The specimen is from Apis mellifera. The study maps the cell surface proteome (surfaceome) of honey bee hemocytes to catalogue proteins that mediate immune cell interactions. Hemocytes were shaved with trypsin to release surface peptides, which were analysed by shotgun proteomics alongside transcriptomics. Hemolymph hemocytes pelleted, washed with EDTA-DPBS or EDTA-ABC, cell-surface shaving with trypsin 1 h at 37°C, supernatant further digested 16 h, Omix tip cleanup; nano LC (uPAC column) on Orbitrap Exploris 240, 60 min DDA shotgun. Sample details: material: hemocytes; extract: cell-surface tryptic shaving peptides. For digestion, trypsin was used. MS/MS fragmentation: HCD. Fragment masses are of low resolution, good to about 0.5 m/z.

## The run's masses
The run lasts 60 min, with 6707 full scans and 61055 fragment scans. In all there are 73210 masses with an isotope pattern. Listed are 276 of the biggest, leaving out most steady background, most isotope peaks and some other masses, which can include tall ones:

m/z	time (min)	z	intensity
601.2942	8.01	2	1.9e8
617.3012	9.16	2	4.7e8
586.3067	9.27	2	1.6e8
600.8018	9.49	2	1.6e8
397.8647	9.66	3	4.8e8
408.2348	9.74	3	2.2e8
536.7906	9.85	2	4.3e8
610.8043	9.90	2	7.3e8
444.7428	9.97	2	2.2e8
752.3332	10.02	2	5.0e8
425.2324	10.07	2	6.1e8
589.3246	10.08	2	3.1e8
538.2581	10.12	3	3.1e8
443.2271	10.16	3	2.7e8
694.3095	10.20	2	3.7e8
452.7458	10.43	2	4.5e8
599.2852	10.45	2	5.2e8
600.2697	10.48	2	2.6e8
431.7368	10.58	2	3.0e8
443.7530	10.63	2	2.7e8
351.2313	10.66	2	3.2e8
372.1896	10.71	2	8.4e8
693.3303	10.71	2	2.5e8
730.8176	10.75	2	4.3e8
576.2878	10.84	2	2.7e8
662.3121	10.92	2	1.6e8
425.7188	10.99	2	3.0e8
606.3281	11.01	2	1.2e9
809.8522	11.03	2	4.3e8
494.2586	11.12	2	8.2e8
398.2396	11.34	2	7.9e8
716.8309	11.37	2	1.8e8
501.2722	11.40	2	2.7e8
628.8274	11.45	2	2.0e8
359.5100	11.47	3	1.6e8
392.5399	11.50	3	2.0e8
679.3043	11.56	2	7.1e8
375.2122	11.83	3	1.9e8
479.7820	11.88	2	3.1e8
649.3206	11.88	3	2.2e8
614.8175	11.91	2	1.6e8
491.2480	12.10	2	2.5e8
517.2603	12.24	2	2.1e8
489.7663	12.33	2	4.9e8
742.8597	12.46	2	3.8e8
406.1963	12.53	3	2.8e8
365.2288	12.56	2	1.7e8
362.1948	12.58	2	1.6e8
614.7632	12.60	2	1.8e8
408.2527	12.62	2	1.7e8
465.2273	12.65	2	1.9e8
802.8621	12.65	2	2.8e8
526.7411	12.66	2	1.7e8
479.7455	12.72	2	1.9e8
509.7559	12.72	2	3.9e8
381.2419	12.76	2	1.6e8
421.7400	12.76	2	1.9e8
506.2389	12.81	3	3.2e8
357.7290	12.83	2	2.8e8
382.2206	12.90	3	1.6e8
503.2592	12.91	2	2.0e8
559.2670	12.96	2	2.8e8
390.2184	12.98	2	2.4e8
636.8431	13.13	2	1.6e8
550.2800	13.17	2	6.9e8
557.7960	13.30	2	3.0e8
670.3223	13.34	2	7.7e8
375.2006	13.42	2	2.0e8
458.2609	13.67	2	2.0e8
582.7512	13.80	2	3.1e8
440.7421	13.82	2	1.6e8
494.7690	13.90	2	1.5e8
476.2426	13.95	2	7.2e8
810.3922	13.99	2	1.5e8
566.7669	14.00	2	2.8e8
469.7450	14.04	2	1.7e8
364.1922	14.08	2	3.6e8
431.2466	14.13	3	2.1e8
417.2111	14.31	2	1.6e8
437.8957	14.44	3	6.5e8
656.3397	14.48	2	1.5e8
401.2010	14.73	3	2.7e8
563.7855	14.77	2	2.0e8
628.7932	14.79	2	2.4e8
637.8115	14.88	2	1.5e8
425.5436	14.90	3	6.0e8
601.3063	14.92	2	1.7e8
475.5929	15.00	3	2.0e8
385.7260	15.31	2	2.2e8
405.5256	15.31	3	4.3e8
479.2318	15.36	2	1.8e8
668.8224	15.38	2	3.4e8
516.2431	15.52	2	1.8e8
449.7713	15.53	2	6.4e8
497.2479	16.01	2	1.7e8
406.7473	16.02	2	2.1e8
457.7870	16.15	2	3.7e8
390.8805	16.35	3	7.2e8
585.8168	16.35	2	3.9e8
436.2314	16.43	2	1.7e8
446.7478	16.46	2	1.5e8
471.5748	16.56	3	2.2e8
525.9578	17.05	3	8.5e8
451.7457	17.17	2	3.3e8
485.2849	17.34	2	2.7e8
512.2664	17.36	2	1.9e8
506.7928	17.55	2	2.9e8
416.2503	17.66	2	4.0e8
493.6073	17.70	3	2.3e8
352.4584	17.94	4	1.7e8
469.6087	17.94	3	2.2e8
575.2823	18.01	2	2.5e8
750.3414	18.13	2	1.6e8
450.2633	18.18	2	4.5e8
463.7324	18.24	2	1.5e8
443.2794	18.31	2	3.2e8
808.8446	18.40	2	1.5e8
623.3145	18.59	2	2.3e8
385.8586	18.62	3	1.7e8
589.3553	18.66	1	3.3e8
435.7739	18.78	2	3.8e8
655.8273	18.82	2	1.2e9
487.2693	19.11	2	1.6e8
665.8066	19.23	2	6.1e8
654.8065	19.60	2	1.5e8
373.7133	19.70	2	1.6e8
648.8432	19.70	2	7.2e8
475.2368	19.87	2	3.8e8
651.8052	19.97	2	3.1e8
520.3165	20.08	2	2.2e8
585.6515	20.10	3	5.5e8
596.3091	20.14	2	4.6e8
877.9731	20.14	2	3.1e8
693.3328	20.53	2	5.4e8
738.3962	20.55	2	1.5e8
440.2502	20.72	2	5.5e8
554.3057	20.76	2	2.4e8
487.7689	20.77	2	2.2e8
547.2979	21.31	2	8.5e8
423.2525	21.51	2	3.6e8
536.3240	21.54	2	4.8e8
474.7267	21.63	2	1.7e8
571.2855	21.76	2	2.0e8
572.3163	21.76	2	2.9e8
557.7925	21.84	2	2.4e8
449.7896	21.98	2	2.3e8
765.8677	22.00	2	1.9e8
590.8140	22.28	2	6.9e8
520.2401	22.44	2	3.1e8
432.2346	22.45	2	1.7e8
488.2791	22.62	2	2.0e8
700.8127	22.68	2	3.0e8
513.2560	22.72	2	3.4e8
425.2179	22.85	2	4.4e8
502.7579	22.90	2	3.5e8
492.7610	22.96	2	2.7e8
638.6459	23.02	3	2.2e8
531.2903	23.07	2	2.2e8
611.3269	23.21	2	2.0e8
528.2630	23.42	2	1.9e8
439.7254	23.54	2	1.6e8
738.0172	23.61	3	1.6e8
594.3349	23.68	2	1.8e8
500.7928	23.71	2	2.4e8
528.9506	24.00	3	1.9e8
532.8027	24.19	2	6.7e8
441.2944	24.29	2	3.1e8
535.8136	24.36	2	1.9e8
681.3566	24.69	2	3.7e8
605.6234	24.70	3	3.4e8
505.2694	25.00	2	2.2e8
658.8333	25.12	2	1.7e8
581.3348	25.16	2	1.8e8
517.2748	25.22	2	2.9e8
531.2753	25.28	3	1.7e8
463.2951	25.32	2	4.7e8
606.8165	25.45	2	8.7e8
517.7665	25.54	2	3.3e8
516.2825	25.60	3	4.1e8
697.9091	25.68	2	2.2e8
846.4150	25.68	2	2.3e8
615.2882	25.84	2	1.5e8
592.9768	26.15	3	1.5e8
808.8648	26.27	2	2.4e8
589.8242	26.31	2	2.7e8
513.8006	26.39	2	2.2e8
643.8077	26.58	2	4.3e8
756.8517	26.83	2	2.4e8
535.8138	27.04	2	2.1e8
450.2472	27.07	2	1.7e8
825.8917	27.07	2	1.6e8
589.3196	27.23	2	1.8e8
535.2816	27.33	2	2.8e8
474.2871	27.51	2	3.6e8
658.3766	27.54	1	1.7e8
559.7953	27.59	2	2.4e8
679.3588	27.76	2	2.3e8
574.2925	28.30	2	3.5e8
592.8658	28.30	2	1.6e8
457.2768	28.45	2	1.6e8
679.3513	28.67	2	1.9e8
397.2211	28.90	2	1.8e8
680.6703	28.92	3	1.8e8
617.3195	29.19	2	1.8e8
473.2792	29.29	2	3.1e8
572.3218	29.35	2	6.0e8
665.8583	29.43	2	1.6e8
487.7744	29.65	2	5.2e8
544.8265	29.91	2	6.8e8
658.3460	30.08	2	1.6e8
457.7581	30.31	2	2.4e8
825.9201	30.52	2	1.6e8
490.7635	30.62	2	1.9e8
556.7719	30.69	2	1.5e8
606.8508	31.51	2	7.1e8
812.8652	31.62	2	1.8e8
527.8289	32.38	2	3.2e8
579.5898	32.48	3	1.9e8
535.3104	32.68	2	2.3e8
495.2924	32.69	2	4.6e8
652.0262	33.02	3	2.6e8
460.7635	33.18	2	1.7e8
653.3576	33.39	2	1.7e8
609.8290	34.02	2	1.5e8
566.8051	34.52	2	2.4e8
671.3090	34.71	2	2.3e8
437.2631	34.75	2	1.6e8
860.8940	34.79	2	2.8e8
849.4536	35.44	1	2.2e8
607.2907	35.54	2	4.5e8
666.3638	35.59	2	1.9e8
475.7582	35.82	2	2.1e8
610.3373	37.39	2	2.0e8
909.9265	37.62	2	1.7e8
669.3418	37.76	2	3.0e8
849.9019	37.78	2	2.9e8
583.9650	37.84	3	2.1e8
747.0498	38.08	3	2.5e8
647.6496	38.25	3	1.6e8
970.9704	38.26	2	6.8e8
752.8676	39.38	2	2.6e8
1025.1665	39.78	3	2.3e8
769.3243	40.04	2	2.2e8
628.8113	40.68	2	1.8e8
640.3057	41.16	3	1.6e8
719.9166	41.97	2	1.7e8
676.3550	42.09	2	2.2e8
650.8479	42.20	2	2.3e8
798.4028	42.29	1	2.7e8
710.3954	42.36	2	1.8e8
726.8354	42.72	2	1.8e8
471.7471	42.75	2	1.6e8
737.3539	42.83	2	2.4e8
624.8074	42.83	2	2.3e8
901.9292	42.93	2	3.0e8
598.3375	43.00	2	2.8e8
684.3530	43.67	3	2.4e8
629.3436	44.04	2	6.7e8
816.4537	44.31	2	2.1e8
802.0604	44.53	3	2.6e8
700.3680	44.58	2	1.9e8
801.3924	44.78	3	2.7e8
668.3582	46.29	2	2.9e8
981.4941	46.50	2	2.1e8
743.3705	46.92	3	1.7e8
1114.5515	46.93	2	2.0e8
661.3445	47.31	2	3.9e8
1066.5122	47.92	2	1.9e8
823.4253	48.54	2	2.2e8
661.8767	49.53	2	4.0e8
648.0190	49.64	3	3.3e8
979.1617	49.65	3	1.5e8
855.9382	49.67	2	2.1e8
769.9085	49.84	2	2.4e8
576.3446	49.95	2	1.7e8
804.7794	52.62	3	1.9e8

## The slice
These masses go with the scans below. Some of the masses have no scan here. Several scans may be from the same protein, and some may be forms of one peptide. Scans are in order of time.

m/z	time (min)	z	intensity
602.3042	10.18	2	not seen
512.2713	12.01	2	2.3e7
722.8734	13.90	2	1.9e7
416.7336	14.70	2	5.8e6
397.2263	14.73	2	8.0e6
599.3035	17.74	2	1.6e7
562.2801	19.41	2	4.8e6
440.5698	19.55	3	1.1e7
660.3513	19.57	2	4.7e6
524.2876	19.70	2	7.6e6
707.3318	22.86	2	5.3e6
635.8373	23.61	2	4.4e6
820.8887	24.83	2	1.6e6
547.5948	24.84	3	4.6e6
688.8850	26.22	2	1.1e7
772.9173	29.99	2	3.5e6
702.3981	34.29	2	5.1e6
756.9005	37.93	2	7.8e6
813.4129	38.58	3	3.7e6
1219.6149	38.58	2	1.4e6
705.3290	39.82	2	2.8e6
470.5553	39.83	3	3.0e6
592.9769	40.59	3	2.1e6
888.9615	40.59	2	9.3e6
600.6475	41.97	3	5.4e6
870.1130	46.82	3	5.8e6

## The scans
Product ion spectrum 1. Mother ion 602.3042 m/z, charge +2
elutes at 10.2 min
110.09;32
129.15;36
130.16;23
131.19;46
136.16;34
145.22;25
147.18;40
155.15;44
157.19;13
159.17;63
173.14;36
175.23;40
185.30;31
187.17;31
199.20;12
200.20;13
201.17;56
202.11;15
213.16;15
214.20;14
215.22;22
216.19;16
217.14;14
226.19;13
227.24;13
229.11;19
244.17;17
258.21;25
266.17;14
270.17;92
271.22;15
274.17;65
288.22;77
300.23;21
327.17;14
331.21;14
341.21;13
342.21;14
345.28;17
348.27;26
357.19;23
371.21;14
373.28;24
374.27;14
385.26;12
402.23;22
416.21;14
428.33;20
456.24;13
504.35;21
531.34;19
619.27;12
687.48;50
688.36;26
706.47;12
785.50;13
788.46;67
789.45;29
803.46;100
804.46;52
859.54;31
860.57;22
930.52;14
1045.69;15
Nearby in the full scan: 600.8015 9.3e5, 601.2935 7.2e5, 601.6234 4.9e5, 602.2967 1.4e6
Peak labels:
| m/z | ion |
|---|---|
| 788.46 | y(7) |
| 274.17 | b(3) or y(2) |
| 159.17 | b(2) |
| 687.48 | y(6) |
| 131.19 | a(2) |
| 175.23 | y(1) |
| 859.54 | y(8) |
| 789.45 | y(7) iso1 |
| 688.36 | y(6) iso1 |
| 402.23 | y(3) |
| 860.57 | y(8) iso1 |
| 531.34 | y(4) |
| 345.28 | b(4) |
| 1045.69 | y(10) |
| 930.52 | y(9) or b(10) |
| 416.21 | b(5) |
| 327.17 | b(4)-H2O |
| 157.19 | y(1)-H2O |
| 385.26 | y(3)-NH3 |
Proposed sequence: SADAATGVEQVR [99%]
Protein: Acyl-coenzyme A oxidase (LOC552757, A0A7M7MUI6)

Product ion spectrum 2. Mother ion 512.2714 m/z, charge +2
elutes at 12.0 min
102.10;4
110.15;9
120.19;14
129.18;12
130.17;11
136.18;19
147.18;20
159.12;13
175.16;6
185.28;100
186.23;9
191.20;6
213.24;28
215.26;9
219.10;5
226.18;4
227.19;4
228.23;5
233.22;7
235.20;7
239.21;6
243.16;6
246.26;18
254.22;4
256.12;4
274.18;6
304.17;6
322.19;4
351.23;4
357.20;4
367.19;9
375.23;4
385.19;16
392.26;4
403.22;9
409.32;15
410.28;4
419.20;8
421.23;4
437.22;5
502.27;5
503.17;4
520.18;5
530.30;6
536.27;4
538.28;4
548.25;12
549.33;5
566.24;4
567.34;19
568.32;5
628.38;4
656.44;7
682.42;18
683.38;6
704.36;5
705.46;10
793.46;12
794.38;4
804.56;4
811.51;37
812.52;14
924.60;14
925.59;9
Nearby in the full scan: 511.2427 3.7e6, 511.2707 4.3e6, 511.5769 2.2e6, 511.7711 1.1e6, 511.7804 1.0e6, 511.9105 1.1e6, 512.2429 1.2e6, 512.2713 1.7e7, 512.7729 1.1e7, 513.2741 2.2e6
Peak labels:
| m/z | ion |
|---|---|
| 185.28 | a(2) |
| 811.51 | y(7) |
| 213.24 | b(2) |
| 147.18 | y(1) |
| 567.34 | y(5) |
| 136.18 | imm(Y) |
| 682.42 | y(6) |
| 246.26 | y(2) |
| 409.32 | y(3) |
| 924.60 | y(8) |
| 812.52 | y(7) iso1 |
| 129.18 | y(1)-H2O |
| 793.46 | y(7)-H2O |
| 925.59 | y(8) iso1 |
| 683.38 | y(6) iso1 |
| 568.32 | y(5) iso1 |
| 228.23 | y(2)-H2O |
| 392.26 | y(3)-NH3 |
| 410.28 | y(3) iso1 |
Proposed sequence: VLEDGTYVK [99%]
Protein: Acyl-coenzyme A oxidase (LOC552757, A0A7M7MUI6)

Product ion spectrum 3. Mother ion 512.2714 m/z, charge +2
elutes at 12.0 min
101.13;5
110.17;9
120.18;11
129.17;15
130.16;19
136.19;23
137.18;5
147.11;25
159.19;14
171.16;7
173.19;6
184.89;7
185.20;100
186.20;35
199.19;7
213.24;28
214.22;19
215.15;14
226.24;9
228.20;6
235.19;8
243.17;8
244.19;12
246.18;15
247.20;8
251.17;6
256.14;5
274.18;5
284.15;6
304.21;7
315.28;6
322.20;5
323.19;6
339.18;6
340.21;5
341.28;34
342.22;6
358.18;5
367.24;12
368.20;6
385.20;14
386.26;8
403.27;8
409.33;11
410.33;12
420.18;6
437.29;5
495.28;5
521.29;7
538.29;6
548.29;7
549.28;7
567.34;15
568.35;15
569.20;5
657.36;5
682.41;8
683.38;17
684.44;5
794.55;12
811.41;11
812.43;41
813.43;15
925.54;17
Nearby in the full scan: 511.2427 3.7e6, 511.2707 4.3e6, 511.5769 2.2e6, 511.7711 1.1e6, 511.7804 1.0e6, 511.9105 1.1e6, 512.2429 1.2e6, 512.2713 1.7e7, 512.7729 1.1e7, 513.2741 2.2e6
The same precursor as scan 2 and at about the same time. Shared peaks include that scan's b(2), y(1), y(2), y(3), y(5), y(6) and y(7).
Peak labels:
| m/z | ion |
|---|---|
| 185.20 | a(2) |
| 213.24 | b(2) |
| 147.11 | y(1) |
| 136.19 | imm(Y) |
| 130.16 | y(1)-NH3 |
| 246.18 | y(2) |
| 567.34 | y(5) |
| 129.17 | y(1)-H2O |
| 811.41 | y(7) |
| 409.33 | y(3) |
| 682.41 | y(6) |
| 549.28 | y(5)-H2O |
| 228.20 | y(2)-H2O |
| 284.15 | y(5)^2 |
Proposed sequence: VLEDGTYVK [98%]
Protein: Acyl-coenzyme A oxidase (LOC552757, A0A7M7MUI6)

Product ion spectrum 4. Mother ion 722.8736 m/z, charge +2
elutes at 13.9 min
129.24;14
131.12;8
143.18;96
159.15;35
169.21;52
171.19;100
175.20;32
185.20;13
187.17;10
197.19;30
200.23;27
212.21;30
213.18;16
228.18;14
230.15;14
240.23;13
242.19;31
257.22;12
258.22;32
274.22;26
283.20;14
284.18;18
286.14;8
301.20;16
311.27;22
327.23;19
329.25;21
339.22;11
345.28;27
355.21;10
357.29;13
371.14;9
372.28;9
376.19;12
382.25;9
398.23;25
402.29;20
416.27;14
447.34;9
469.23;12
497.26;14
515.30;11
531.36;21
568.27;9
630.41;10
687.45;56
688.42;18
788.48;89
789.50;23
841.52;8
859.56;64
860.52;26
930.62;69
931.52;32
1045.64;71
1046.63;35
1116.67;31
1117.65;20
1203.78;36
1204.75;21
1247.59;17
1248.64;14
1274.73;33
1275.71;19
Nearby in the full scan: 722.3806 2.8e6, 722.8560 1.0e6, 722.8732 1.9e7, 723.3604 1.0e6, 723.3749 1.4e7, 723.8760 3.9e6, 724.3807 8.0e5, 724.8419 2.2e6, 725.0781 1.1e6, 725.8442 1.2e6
Relative to scan 1, this peptide measures about 241.14 Da heavier. Recurring here: that scan's y(1), y(3), y(4), y(6), y(7), y(8) and y(10).
Peak labels:
| m/z | ion |
|---|---|
| 171.19 | b(2) |
| 143.18 | a(2) |
| 788.48 | y(7) |
| 1045.64 | y(10) |
| 930.62 | y(9) |
| 859.56 | y(8) |
| 687.45 | y(6) |
| 1203.78 | y(12) |
| 1046.63 | y(10) iso1 |
| 1274.73 | y(13) |
| 931.52 | y(9) iso1 |
| 175.20 | y(1) |
| 1116.67 | y(11) |
| 242.19 | b(3) |
| 860.52 | y(8) iso1 |
| 274.22 | y(2) |
| 789.50 | y(7) iso1 |
| 311.27 | b(4)-H2O |
| 329.25 | b(4) |
| 1204.75 | y(12) iso1 |
| 531.36 | y(4) |
| 1117.65 | y(11) iso1 |
| 402.29 | y(3) |
| 1275.71 | y(13) iso1 |
| 688.42 | y(6) iso1 |
| 301.20 | a(4) |
| 497.26 | b(6)-H2O |
| 257.22 | y(2)-NH3 |
| 515.30 | b(6) |
| 630.41 | y(5) |
| 568.27 | b(7)-H2O |
| 382.25 | b(5)-H2O |
| 372.28 | a(5) |
| 841.52 | y(8)-H2O |
Proposed sequence: AVASADAATGVEQVR [99%]
Protein: Acyl-coenzyme A oxidase (LOC552757, A0A7M7MUI6)

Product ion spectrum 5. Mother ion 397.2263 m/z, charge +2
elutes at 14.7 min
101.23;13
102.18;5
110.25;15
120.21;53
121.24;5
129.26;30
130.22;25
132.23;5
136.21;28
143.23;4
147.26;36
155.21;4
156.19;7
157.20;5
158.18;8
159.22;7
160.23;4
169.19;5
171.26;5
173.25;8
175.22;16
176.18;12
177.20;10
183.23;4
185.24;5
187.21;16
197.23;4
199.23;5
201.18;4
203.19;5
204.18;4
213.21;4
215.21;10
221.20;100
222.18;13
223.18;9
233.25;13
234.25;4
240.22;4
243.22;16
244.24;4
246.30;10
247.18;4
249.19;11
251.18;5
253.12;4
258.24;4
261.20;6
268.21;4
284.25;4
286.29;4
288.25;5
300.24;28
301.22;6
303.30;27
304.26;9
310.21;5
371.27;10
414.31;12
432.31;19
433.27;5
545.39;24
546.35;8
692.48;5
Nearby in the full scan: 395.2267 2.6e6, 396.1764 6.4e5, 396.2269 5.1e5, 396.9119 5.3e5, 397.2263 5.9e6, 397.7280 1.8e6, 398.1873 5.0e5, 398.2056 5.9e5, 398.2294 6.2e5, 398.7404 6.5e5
Peak labels:
| m/z | ion |
|---|---|
| 221.20 | a(2) |
| 120.21 | imm(F) |
| 147.26 | y(1) |
| 129.26 | y(1)-H2O |
| 303.30 | y(3) |
| 545.39 | y(5) |
| 432.31 | y(4) |
| 414.31 | y(4)-H2O |
| 249.19 | b(2) |
| 246.30 | y(2) |
| 546.35 | y(5) iso1 |
| 433.27 | y(4) iso1 |
| 692.48 | y(6) |
| 286.29 | y(3)-NH3 |
Proposed sequence: TFIEGVK [95%]
Protein: Acyl-coenzyme A oxidase (LOC552757, A0A7M7MUI6)

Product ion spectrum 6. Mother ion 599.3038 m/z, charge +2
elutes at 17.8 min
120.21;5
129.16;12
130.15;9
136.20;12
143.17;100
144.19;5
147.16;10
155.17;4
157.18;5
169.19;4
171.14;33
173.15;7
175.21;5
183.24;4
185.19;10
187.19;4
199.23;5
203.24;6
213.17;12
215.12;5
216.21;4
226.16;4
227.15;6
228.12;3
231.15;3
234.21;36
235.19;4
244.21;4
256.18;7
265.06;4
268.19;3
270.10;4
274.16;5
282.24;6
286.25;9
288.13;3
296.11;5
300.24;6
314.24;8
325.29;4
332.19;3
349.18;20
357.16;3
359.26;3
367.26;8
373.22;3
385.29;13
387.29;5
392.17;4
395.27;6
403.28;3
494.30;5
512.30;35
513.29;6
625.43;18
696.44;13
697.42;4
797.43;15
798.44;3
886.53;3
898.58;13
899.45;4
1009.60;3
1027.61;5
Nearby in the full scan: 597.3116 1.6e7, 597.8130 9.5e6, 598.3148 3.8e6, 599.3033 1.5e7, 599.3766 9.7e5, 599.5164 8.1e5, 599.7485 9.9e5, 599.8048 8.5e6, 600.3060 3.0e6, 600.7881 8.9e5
Peak labels:
| m/z | ion |
|---|---|
| 143.17 | a(2) |
| 234.21 | y(2) |
| 512.30 | y(4) |
| 171.14 | b(2) |
| 349.18 | y(3) |
| 625.43 | y(5) |
| 797.43 | y(7) |
| 696.44 | y(6) |
| 898.58 | y(8) |
| 129.16 | y(1)-H2O |
| 136.20 | imm(Y) |
| 147.16 | y(1) |
| 300.24 | b(3) |
| 513.29 | y(4) iso1 |
| 282.24 | b(3)-H2O |
| 1027.61 | y(9) |
| 494.30 | y(4)-H2O |
| 697.42 | y(6) iso1 |
| 899.45 | y(8) iso1 |
| 798.44 | y(7) iso1 |
| 1009.60 | y(9)-H2O |
| 373.22 | a(4) |
| 332.19 | y(3)-NH3 |
Proposed sequence: GLETTAIYDSK [99%]
Protein: Acyl-coenzyme A oxidase (LOC552757, A0A7M7MUI6)

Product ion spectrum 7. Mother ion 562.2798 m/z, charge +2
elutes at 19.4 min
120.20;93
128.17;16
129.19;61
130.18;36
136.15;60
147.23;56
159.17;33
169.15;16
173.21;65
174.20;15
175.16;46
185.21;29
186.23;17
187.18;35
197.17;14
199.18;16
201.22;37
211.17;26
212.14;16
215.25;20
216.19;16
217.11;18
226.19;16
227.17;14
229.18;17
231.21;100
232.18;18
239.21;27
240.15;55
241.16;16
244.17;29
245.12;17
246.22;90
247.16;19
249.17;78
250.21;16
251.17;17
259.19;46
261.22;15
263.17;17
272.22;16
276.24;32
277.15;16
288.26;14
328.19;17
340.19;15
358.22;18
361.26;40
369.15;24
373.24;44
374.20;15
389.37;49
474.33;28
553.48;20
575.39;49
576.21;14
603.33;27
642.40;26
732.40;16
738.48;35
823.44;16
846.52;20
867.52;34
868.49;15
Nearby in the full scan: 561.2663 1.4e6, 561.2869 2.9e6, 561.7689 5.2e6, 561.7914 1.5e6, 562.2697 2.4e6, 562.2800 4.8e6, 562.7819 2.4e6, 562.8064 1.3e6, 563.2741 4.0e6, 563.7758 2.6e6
Peak labels:
| m/z | ion |
|---|---|
| 136.15 | imm(Y) |
| 240.15 | b(2)-NH3 |
| 575.39 | y(4) |
| 389.37 | y(3) |
| 175.16 | y(1) |
| 738.48 | y(5) |
| 867.52 | y(6) |
| 159.17 | imm(W) |
| 276.24 | y(2) |
| 239.21 | b(2)-H2O |
| 369.15 | b(3)-NH3 |
| 553.48 | p-H2O^2 |
| 358.22 | a(3) |
| 229.18 | a(2) |
| 868.49 | y(6) iso1 |
| 576.21 | y(4) iso1 |
| 288.26 | y(4)^2 |
Proposed sequence: QQEYWITR [98%]
Protein: Acyl-coenzyme A oxidase (LOC552757, A0A7M7MUI6)

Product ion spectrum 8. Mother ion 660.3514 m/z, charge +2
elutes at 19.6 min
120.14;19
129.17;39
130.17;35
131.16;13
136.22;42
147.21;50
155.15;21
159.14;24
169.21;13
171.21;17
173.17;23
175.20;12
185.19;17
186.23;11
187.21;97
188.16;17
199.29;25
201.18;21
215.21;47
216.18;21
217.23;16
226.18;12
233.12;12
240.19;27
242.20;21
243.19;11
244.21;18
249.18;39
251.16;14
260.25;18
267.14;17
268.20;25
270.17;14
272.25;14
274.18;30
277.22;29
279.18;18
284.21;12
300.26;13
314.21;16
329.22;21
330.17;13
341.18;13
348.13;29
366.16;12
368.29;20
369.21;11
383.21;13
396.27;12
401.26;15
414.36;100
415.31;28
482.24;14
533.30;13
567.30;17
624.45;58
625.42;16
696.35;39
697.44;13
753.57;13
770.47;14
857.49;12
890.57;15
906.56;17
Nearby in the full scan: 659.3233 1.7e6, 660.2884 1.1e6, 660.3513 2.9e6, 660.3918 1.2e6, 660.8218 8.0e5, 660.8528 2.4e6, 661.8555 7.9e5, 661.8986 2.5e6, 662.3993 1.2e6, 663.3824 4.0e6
Peak labels:
| m/z | ion |
|---|---|
| 414.36 | y(4) |
| 187.21 | a(2) |
| 624.45 | y(6) |
| 147.21 | y(1) |
| 215.21 | b(2) |
| 696.35 | b(6) |
| 129.17 | y(1)-H2O |
| 415.31 | y(4) iso1 |
| 329.22 | b(3) |
| 260.25 | y(2) |
| 906.56 | b(8) |
| 567.30 | b(5) |
| 625.42 | y(6) iso1 |
| 890.57 | y(8) |
| 697.44 | b(6) iso1 |
| 753.57 | y(7) |
| 300.26 | y(3)-NH3 |
Proposed sequence: DVNTHEPLPGIK [99%]
Protein: Acyl-coenzyme A oxidase (LOC552757, A0A7M7MUI6)

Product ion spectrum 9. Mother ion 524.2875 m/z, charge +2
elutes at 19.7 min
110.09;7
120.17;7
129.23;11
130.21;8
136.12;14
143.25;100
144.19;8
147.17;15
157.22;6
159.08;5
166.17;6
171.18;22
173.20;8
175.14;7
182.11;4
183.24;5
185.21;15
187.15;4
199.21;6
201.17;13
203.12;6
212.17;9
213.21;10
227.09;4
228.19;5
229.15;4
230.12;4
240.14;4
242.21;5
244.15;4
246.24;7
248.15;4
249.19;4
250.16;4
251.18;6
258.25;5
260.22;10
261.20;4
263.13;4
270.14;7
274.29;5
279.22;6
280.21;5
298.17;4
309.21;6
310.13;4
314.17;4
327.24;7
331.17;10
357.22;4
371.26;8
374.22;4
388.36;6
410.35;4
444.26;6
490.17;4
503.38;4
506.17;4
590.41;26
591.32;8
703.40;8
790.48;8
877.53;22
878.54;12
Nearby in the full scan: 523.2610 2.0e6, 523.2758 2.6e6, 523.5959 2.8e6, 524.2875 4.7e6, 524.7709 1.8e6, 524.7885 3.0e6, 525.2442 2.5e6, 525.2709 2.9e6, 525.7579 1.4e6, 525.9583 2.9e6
Peak labels:
| m/z | ion |
|---|---|
| 143.25 | a(2) |
| 590.41 | y(5) |
| 877.53 | y(8) |
| 171.18 | b(2) |
| 147.17 | y(1) |
| 878.54 | y(8) iso1 |
| 129.23 | y(1)-H2O |
| 260.22 | y(2) |
| 371.26 | y(3)-NH3 |
| 591.32 | y(5) iso1 |
| 703.40 | y(6) |
| 790.48 | y(7) |
| 327.24 | b(4)-H2O |
| 388.36 | y(3) |
| 242.21 | y(2)-H2O |
| 258.25 | b(3) |
| 230.12 | a(3) |
| 503.38 | y(4) |
| 240.14 | b(3)-H2O |
Proposed sequence: GISSISDQLK [99%]
Protein: Acyl-coenzyme A oxidase (LOC552757, A0A7M7MUI6)

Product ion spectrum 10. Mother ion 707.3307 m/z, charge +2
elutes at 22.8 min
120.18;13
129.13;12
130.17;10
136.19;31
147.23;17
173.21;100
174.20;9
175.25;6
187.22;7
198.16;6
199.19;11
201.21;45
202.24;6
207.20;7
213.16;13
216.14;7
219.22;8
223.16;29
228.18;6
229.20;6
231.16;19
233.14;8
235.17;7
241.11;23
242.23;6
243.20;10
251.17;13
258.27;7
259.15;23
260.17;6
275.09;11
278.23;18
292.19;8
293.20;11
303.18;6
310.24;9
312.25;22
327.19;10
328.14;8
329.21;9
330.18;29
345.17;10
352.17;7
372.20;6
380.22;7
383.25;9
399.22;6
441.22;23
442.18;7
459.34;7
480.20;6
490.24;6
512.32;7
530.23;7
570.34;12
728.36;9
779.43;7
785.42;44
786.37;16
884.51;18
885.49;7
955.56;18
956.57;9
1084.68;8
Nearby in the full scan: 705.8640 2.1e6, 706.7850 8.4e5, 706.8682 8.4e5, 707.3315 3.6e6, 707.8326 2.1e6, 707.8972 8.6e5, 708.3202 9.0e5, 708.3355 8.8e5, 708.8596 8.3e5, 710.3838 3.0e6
Peak labels:
| m/z | ion |
|---|---|
| 173.21 | a(2) |
| 201.21 | b(2) |
| 785.42 | y(7) |
| 136.19 | imm(Y) |
| 330.18 | b(3) |
| 441.22 | y(3) or b(4)-H2O |
| 312.25 | b(3)-H2O |
| 278.23 | y(2) |
| 884.51 | y(8) |
| 955.56 | y(9) |
| 147.23 | y(1) |
| 786.37 | y(7) iso1 |
| 129.13 | y(1)-H2O |
| 570.34 | y(4) |
| 728.36 | y(6) |
| 956.57 | y(9) iso1 |
| 1084.68 | y(10) |
| 885.49 | y(8) iso1 |
| 459.34 | b(4) |
| 512.32 | b(5)-H2O |
| 530.23 | b(5) |
Proposed sequence: SLEEAVGGTEYMK [99%]
Protein: Uncharacterized protein LOC100577803 (LOC100577803, A0A7M7IFF7)

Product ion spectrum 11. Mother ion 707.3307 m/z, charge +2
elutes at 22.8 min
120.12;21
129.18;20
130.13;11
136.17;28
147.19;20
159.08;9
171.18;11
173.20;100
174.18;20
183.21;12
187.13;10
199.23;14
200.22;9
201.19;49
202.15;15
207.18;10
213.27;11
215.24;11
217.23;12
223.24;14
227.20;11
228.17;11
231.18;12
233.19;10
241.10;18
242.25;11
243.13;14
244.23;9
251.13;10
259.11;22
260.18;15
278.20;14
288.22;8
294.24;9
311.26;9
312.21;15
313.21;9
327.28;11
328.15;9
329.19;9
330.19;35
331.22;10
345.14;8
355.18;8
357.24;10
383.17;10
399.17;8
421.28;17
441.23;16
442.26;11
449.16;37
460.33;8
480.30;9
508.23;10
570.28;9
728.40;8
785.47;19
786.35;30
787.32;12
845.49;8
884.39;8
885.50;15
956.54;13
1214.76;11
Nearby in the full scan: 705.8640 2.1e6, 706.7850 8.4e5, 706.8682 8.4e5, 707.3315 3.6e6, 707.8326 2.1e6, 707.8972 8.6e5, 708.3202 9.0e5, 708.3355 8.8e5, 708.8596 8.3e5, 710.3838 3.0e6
Same precursor as scan 10 and at about the same time. Recurring here: that scan's b(2), b(3), y(1), y(2), y(4), y(6), y(7) and y(8).
Peak labels:
| m/z | ion |
|---|---|
| 173.20 | a(2) |
| 201.19 | b(2) |
| 330.19 | b(3) |
| 136.17 | imm(Y) |
| 147.19 | y(1) |
| 129.18 | y(1)-H2O |
| 785.47 | y(7) |
| 441.23 | y(3) or b(4)-H2O |
| 312.21 | b(3)-H2O |
| 278.20 | y(2) |
| 183.21 | b(2)-H2O |
| 570.28 | y(4) |
| 884.39 | y(8) |
| 728.40 | y(6) |
Proposed sequence: SLEEAVGGTEYMK [99%]
Protein: Uncharacterized protein LOC100577803 (LOC100577803, A0A7M7IFF7)

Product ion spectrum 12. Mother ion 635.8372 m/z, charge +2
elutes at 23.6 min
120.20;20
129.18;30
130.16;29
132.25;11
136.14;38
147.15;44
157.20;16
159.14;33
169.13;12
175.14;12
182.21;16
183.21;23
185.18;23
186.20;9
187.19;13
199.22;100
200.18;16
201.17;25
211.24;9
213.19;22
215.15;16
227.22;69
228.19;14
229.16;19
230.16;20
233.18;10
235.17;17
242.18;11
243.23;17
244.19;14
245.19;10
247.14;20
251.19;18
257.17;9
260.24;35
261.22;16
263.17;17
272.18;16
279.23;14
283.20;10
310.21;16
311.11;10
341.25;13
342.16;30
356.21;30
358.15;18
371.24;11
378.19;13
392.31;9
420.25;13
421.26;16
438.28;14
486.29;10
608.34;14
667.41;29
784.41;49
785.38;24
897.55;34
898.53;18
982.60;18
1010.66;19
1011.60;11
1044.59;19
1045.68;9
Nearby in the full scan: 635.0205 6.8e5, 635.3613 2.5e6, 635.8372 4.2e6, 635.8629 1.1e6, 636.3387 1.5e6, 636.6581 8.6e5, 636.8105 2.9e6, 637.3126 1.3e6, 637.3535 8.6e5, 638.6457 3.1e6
Peak labels:
| m/z | ion |
|---|---|
| 199.22 | a(2) |
| 227.22 | b(2) |
| 147.15 | y(1) |
| 136.14 | imm(Y) |
| 342.16 | b(3) |
| 129.18 | y(1)-H2O |
| 667.41 | y(5) |
| 1044.59 | y(8) |
| 421.26 | y(3)-NH3 |
| 310.21 | y(2) |
| 438.28 | y(3) |
| 420.25 | y(3)-H2O |
| 1045.68 | y(8) iso1 |
Proposed sequence: ILDYVTQQYK [99%]
Protein: Acyl-coenzyme A oxidase (LOC552757, A0A7M7MUI6)

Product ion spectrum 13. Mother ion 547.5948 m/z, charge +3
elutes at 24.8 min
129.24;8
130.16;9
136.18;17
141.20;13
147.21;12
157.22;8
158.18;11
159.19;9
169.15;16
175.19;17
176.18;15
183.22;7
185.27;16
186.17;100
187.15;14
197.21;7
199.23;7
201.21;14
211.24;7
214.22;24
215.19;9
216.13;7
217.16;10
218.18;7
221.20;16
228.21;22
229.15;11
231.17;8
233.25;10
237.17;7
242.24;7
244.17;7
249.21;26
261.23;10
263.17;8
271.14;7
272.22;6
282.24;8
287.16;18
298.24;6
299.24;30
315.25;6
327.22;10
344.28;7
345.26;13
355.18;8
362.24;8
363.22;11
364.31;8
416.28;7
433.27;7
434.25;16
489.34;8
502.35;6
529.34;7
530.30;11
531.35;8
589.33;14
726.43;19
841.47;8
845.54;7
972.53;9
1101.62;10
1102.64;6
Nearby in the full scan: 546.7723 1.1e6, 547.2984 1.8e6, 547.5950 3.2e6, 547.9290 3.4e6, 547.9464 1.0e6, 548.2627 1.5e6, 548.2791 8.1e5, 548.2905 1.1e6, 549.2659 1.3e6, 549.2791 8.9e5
Peak labels:
| m/z | ion |
|---|---|
| 186.17 | a(2) |
| 299.24 | a(3) |
| 214.22 | b(2) |
| 726.43 | y(6) |
| 175.19 | y(1) |
| 221.20 | b(4)^2 |
| 589.33 | y(5) |
| 158.18 | y(1)-NH3 |
| 327.22 | b(3) |
| 1101.62 | y(9) |
| 972.53 | y(8) |
| 841.47 | y(7) |
| 157.22 | y(1)-H2O |
| 197.21 | b(2)-NH3 |
| 1102.64 | y(9) iso1 |
Proposed sequence: NVINVEMDHGELDR [99%]
Protein: Acyl-coenzyme A oxidase (LOC552757, A0A7M7MUI6)

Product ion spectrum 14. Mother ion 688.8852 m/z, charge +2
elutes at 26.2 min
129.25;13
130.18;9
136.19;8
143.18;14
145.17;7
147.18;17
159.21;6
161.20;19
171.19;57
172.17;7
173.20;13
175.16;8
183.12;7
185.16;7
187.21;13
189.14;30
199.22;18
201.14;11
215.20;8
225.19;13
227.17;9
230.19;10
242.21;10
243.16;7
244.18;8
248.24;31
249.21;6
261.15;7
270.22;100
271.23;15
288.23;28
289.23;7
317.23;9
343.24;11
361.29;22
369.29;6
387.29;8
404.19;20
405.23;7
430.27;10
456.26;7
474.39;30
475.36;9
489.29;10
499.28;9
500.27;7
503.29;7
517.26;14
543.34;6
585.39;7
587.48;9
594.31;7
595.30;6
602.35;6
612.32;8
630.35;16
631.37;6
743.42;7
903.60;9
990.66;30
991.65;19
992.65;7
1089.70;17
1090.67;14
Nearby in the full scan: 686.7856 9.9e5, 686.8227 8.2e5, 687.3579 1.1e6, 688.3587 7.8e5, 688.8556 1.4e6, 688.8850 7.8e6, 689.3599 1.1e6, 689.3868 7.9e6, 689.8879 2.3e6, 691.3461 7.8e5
Peak labels:
| m/z | ion |
|---|---|
| 270.22 | b(3)-H2O |
| 171.19 | b(2)-H2O |
| 248.24 | y(2) |
| 189.14 | b(2) |
| 990.66 | y(9) |
| 474.39 | y(4) or b(5) |
| 288.23 | b(3) |
| 361.29 | y(3) |
| 161.20 | a(2) |
| 991.65 | y(9) iso1 |
| 147.18 | y(1) |
| 1089.70 | y(10) |
| 1090.67 | y(10) iso1 |
| 129.25 | y(1)-H2O |
| 230.19 | y(2)-H2O |
| 587.48 | y(5) |
| 903.60 | y(8) |
| 387.29 | b(4) |
| 456.26 | b(5)-H2O |
| 543.34 | b(6)-H2O |
| 369.29 | b(4)-H2O |
Proposed sequence: STVVSSNDILITK [99%]
Protein: Uncharacterized protein LOC100577803 (LOC100577803, A0A7M7IFF7)

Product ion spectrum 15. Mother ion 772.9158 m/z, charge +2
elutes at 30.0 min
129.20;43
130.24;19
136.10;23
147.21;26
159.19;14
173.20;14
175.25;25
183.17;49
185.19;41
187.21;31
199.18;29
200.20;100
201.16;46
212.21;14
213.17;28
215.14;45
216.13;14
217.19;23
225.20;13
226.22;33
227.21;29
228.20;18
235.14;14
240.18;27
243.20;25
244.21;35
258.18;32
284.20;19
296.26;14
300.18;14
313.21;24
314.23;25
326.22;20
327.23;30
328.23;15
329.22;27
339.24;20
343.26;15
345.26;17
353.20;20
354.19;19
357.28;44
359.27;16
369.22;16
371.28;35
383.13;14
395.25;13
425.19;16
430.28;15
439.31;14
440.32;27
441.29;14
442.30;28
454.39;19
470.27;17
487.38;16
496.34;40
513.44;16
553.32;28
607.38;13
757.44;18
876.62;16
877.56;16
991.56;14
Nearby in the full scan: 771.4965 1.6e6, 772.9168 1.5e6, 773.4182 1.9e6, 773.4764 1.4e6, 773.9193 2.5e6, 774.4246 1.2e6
Peak labels:
| m/z | ion |
|---|---|
| 200.20 | b(2) |
| 183.17 | b(2)-NH3 |
| 129.20 | y(1)-H2O |
| 442.30 | b(4) |
| 147.21 | y(1) |
| 243.20 | y(2)-NH3 |
| 313.21 | b(3) |
| 470.27 | y(4)-NH3 |
| 487.38 | y(4) |
| 425.19 | b(4)-NH3 |
| 876.62 | y(8) |
| 296.26 | b(3)-NH3 |
Proposed sequence: AQIELNSNSTNLLK [85%]
Protein: Uncharacterized protein LOC100577803 (LOC100577803, A0A7M7IFF7)

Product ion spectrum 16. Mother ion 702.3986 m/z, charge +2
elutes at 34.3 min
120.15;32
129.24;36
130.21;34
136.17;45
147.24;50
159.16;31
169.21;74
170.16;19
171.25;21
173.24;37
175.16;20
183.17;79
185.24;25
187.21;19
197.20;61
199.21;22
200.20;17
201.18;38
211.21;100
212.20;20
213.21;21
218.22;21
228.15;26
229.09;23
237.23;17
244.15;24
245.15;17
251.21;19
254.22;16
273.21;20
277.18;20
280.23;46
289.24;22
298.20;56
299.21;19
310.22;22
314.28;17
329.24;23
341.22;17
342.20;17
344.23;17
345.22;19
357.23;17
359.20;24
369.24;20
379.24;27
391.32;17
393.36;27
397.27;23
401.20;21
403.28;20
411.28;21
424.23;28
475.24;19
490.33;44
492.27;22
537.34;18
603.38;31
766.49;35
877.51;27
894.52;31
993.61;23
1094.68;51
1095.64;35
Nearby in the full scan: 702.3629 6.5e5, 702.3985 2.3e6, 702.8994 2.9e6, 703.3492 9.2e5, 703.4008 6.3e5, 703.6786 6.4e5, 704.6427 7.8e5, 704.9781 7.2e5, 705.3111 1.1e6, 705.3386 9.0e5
Peak labels:
| m/z | ion |
|---|---|
| 211.21 | b(2) |
| 183.17 | a(2) |
| 1094.68 | y(10) |
| 147.24 | y(1) |
| 136.17 | imm(Y) |
| 490.33 | y(5) |
| 201.18 | y(2)-NH3 |
| 129.24 | y(1)-H2O |
| 766.49 | y(7) |
| 1095.64 | y(10) iso1 |
| 894.52 | y(8) |
| 603.38 | y(6) |
| 877.51 | y(8)-NH3 |
| 393.36 | b(4)-H2O |
| 993.61 | y(9) |
| 289.24 | y(3) |
| 310.22 | b(3) |
| 411.28 | b(4) |
| 218.22 | y(2) |
| 403.28 | y(4) |
Proposed sequence: LPVTVQYLSNAAK [99%]
Protein: Acyl-coenzyme A oxidase (LOC552757, A0A7M7MUI6)

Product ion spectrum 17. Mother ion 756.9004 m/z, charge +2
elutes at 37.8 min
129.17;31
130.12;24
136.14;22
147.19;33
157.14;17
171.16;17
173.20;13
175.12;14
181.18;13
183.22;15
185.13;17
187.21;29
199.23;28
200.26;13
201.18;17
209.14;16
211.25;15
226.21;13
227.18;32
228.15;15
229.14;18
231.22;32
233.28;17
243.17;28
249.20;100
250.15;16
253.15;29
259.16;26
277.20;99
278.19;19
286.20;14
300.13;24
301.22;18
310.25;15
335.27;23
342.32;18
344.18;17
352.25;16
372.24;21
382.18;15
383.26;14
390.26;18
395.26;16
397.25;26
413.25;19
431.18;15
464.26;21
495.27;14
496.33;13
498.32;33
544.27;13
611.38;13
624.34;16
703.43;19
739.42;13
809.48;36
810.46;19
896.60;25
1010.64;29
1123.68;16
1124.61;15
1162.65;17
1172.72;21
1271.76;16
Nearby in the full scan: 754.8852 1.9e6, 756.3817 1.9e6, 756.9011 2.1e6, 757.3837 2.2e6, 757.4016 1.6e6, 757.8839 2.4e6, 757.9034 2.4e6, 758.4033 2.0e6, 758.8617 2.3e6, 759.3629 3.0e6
Peak labels:
| m/z | ion |
|---|---|
| 249.20 | a(2) |
| 277.20 | b(2) |
| 809.48 | y(7) |
| 498.32 | y(4) |
| 147.19 | y(1) |
| 129.17 | y(1)-H2O |
| 1010.64 | y(9) |
| 397.25 | y(3) |
| 259.16 | b(2)-H2O |
| 896.60 | y(8) |
| 136.14 | imm(Y) |
| 372.24 | b(3)-H2O |
| 810.46 | y(7) iso1 |
| 390.26 | b(3) |
| 1123.68 | y(10) |
| 310.25 | y(2) |
| 611.38 | y(5) |
Proposed sequence: EFILNSPTLTSYK [99%]
Protein: Acyl-coenzyme A oxidase (LOC552757, A0A7M7MUI6)

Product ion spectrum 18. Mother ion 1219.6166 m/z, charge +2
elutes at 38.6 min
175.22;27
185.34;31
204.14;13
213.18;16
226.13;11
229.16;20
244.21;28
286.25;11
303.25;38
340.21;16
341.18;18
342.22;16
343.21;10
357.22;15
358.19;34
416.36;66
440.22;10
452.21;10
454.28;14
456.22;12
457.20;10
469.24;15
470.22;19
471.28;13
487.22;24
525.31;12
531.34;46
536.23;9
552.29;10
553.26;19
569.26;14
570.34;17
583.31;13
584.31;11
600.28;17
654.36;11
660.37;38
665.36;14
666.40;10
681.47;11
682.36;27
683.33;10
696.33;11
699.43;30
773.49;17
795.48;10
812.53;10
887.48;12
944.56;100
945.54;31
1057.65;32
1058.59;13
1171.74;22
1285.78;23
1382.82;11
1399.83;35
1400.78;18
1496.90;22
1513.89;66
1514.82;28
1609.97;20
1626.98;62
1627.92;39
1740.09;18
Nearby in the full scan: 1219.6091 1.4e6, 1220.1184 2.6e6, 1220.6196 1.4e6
Peak labels:
| m/z | ion |
|---|---|
| 944.56 | y(8) |
| 416.36 | y(3) |
| 1513.89 | y(13) |
| 1626.98 | y(14) |
| 531.34 | y(4) |
| 1627.92 | y(14) iso1 |
| 660.37 | y(5) |
| 303.25 | y(2) |
| 1399.83 | y(12) |
| 1057.65 | y(9) |
| 185.34 | a(2) |
| 945.54 | y(8) iso1 |
| 699.43 | b(6) |
| 1514.82 | y(13) iso1 |
| 175.22 | y(1) |
| 682.36 | b(6)-NH3 |
| 1285.78 | y(11) |
| 1496.90 | y(13)-NH3 |
| 1171.74 | y(10) |
| 1609.97 | y(14)-NH3 |
| 553.26 | b(5)-NH3 |
| 1740.09 | y(15) |
| 1400.78 | y(12) iso1 |
| 773.49 | y(6) |
| 570.34 | b(5) |
| 213.18 | b(2) |
| 1058.59 | y(9) iso1 |
| 456.22 | b(4) |
| 887.48 | y(7) |
| 681.47 | b(6)-H2O |
| 1382.82 | y(12)-NH3 |
| 286.25 | y(2)-NH3 |
| 552.29 | b(5)-H2O |
| 795.48 | b(7)-NH3 |
| 812.53 | b(7) |
| 683.33 | b(6)-NH3 iso1 |
Proposed sequence: VIENNEILNNNNIGNIEDIQR [99%]
Protein: Uncharacterized protein LOC100577803 (LOC100577803, A0A7M7IFF7)

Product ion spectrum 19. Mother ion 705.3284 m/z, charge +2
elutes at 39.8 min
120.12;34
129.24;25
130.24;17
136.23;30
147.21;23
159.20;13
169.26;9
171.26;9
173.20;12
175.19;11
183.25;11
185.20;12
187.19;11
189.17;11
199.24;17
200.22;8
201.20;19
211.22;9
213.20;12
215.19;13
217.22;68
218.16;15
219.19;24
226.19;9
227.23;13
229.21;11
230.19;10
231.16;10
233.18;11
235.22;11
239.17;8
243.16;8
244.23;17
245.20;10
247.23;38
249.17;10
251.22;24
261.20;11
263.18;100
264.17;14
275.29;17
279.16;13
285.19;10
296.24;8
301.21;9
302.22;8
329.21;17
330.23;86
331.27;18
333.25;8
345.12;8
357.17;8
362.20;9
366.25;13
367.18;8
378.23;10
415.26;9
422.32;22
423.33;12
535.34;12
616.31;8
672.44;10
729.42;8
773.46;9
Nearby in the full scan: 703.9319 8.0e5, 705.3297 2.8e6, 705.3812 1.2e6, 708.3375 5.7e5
Peak labels:
| m/z | ion |
|---|---|
| 120.12 | imm(F) |
| 129.24 | b(2) |
| 147.21 | y(1) |
| 422.32 | y(4) |
| 201.20 | y(2)-NH3 |
| 275.29 | y(3) |
| 535.34 | y(5) |
| 672.44 | y(6) |
| 773.46 | y(7) |
| 357.17 | b(4)-H2O |
Proposed sequence: AGMDDFTHIFGAK [98%]
Protein: Acyl-coenzyme A oxidase (LOC552757, A0A7M7MUI6)

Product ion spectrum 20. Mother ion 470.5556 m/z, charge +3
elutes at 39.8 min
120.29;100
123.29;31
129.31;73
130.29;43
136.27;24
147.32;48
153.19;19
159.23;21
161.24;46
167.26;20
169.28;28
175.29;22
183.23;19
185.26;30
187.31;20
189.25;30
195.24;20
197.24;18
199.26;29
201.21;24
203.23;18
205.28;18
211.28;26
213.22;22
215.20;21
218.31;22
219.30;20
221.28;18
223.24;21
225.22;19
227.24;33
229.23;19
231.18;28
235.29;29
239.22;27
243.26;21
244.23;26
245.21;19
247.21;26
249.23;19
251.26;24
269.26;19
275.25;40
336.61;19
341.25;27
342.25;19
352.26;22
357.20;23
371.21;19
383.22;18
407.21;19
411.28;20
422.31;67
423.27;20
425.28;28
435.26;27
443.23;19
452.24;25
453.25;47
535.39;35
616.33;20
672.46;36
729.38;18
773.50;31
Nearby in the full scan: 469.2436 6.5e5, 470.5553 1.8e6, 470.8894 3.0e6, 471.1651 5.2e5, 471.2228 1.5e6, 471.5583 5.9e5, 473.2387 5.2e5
Same neutral mass as scan 19, at another charge and at about the same time. Recurring here: that scan's y(1), y(3), y(4), y(5), y(6) and y(7).
Peak labels:
| m/z | ion |
|---|---|
| 120.29 | imm(F) |
| 422.31 | y(4) |
| 147.32 | y(1) |
| 275.25 | y(3) |
| 672.46 | y(6) |
| 535.39 | y(5) |
| 773.50 | y(7) |
| 201.21 | y(2)-NH3 |
| 357.20 | b(4)-H2O |
| 218.31 | y(2) |
| 423.27 | y(4) iso1 |
Proposed sequence: AGMDDFTHIFGAK [99%]
Protein: Acyl-coenzyme A oxidase (LOC552757, A0A7M7MUI6)

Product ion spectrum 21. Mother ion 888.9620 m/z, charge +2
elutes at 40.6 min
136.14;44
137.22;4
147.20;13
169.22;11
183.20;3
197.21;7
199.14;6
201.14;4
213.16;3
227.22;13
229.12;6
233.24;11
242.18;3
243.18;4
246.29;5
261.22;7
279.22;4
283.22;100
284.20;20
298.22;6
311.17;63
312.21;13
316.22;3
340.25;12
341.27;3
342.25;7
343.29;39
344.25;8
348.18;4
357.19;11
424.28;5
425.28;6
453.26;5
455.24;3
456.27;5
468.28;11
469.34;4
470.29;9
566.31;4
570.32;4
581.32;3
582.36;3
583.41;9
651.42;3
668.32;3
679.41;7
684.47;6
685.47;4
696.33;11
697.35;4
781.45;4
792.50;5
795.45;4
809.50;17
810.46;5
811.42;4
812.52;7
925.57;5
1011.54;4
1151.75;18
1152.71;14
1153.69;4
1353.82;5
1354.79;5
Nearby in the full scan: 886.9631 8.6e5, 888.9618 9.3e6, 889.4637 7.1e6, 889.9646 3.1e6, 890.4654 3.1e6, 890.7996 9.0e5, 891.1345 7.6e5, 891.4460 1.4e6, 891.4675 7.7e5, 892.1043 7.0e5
Peak labels:
| m/z | ion |
|---|---|
| 283.22 | a(2) |
| 311.17 | b(2) |
| 343.29 | y(3) |
| 1151.75 | y(10) |
| 1152.71 | y(10) iso1 |
| 147.20 | y(1) |
| 812.52 | y(7) |
| 229.12 | y(2)-NH3 |
| 684.47 | y(6) |
| 424.28 | b(3) |
| 925.57 | y(8) |
| 1354.79 | y(12) iso1 |
| 456.27 | y(4) |
| 246.29 | y(2) |
| 1353.82 | y(12) |
| 570.32 | y(5) |
| 795.45 | y(7)-NH3 |
Proposed sequence: YFLSDPELQNNIPVK [99%]
Protein: Acyl-coenzyme A oxidase (LOC552757, A0A7M7MUI6)

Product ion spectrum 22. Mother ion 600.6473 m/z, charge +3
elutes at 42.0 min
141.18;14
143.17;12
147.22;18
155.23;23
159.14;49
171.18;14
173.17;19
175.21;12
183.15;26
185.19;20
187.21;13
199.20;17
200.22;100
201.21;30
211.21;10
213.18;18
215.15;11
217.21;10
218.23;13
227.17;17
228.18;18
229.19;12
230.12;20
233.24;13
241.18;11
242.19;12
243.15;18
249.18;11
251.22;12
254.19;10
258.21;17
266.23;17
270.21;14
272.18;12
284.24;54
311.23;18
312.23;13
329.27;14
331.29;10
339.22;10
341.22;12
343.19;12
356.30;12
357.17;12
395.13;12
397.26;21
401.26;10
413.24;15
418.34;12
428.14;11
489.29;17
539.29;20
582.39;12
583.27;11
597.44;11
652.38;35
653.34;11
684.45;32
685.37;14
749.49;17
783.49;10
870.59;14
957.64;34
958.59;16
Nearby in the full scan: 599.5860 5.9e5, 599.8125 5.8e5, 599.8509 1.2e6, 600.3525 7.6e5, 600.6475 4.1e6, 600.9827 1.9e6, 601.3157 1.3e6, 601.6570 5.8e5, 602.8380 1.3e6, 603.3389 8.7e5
Peak labels:
| m/z | ion |
|---|---|
| 200.22 | a(2) |
| 284.24 | y(2) |
| 159.14 | imm(W) |
| 957.64 | y(9) |
| 684.45 | y(6) |
| 397.26 | y(3) |
| 539.29 | b(5)-NH3 |
| 147.22 | y(1) |
| 228.18 | b(2) |
| 266.23 | y(2)-H2O |
| 199.20 | y(3)^2 |
| 958.59 | y(9) iso1 |
| 870.59 | y(8) |
| 685.37 | y(6) iso1 |
| 356.30 | b(3) |
| 597.44 | y(5) |
| 783.49 | y(7) |
| 211.21 | b(2)-NH3 |
| 339.22 | b(3)-NH3 |
Proposed sequence: NIQEATWSSVSSIIHK [99%]
Protein: ATP-dependent 6-phosphofructokinase (LOC724724, A0A7M7MPG4)

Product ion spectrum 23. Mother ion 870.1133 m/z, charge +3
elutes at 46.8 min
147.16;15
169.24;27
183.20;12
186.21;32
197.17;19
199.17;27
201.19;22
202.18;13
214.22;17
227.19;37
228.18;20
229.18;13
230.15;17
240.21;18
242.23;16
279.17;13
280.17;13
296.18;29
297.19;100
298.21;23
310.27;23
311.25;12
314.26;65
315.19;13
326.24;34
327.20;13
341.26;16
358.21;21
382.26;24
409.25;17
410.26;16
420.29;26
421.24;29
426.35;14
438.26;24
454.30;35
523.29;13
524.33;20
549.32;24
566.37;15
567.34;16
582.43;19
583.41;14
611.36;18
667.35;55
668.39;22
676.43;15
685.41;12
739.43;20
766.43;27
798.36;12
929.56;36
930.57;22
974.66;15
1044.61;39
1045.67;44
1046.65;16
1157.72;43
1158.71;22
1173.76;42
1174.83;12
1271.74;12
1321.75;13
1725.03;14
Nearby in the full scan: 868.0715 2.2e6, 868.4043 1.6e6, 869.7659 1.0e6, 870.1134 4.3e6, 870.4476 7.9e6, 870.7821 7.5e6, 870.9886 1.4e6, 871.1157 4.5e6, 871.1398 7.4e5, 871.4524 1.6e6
Against scan 12, this peptide measures about 1337.66 Da heavier. The peaks in common include that scan's y(1), y(2), y(3), y(5) and y(8).
Peak labels:
| m/z | ion |
|---|---|
| 297.19 | b(3)-NH3 |
| 314.26 | b(3) |
| 667.35 | y(5) |
| 1157.72 | y(9) |
| 1044.61 | y(8) |
| 929.56 | y(7) |
| 186.21 | b(2) |
| 296.18 | b(3)-H2O |
| 421.24 | y(3)-NH3 |
| 169.24 | b(2)-NH3 |
| 766.43 | y(6) |
| 420.29 | y(3)-H2O |
| 438.26 | y(3) |
| 549.32 | y(4)-NH3 |
| 310.27 | y(2) |
| 1158.71 | y(9) iso1 |
| 668.39 | y(5) iso1 |
| 930.57 | y(7) iso1 |
| 739.43 | b(7)-H2O |
| 524.33 | b(5)-NH3 |
| 611.36 | b(6)-NH3 |
| 214.22 | b(4)^2 |
| 409.25 | b(4)-H2O |
| 566.37 | y(4) |
| 147.16 | y(1) |
| 1321.75 | b(12)-NH3 |
Proposed sequence: QGQINSEKPEVQILDYVTQQYK [99%]
Protein: Acyl-coenzyme A oxidase (LOC552757, A0A7M7MUI6)

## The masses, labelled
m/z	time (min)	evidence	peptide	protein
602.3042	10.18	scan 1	SADAATGVEQVR	Acyl-coenzyme A oxidase (A0A7M7MUI6)
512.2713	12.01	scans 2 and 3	VLEDGTYVK	Acyl-coenzyme A oxidase (A0A7M7MUI6)
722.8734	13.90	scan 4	AVASADAATGVEQVR	Acyl-coenzyme A oxidase (A0A7M7MUI6)
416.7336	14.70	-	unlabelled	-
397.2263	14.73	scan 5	TFIEGVK	Acyl-coenzyme A oxidase (A0A7M7MUI6)
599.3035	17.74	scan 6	GLETTAIYDSK	Acyl-coenzyme A oxidase (A0A7M7MUI6)
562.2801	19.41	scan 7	QQEYWITR	Acyl-coenzyme A oxidase (A0A7M7MUI6)
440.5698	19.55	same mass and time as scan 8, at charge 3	DVNTHEPLPGIK	Acyl-coenzyme A oxidase (A0A7M7MUI6)
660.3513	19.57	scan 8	DVNTHEPLPGIK	Acyl-coenzyme A oxidase (A0A7M7MUI6)
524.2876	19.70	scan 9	GISSISDQLK	Acyl-coenzyme A oxidase (A0A7M7MUI6)
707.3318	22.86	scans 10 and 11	SLEEAVGGTEYMK	Uncharacterized protein LOC100577803 (A0A7M7IFF7)
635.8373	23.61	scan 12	ILDYVTQQYK	Acyl-coenzyme A oxidase (A0A7M7MUI6)
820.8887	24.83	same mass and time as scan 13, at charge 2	NVINVEMDHGELDR	Acyl-coenzyme A oxidase (A0A7M7MUI6)
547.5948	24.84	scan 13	NVINVEMDHGELDR	Acyl-coenzyme A oxidase (A0A7M7MUI6)
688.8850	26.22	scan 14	STVVSSNDILITK	Uncharacterized protein LOC100577803 (A0A7M7IFF7)
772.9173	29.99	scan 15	AQIELNSNSTNLLK	Uncharacterized protein LOC100577803 (A0A7M7IFF7)
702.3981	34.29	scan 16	LPVTVQYLSNAAK	Acyl-coenzyme A oxidase (A0A7M7MUI6)
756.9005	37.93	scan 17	EFILNSPTLTSYK	Acyl-coenzyme A oxidase (A0A7M7MUI6)
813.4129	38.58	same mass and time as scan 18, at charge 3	VIENNEILNNNNIGNIEDIQR	Uncharacterized protein LOC100577803 (A0A7M7IFF7)
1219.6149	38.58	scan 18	VIENNEILNNNNIGNIEDIQR	Uncharacterized protein LOC100577803 (A0A7M7IFF7)
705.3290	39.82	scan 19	AGMDDFTHIFGAK	Acyl-coenzyme A oxidase (A0A7M7MUI6)
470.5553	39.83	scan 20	AGMDDFTHIFGAK	Acyl-coenzyme A oxidase (A0A7M7MUI6)
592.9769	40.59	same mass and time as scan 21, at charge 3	YFLSDPELQNNIPVK	Acyl-coenzyme A oxidase (A0A7M7MUI6)
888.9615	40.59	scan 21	YFLSDPELQNNIPVK	Acyl-coenzyme A oxidase (A0A7M7MUI6)
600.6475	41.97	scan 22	NIQEATWSSVSSIIHK	ATP-dependent 6-phosphofructokinase (A0A7M7MPG4)
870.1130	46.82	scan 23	QGQINSEKPEVQILDYVTQQYK	Acyl-coenzyme A oxidase (A0A7M7MUI6)

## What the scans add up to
- Scans 1, 2, 3, 4, 5, 6, 7, 8, 9, 12, 13, 16, 17, 19, 20, 21 and 23: 15 peptides of Acyl-coenzyme A oxidase (LOC552757, A0A7M7MUI6). These scans cover residues 47-61, 92-104, 135-142, 165-175, 178-190, 227-238, 275-283, 325-346, 369-382, 395-409, 464-476 and 545-561 of its 671 residues.
- Scans 10, 11, 14, 15 and 18: 4 peptides of Uncharacterized protein LOC100577803 (LOC100577803, A0A7M7IFF7). These scans cover residues 28-40, 42-62, 189-202 and 481-493 of its 610 residues.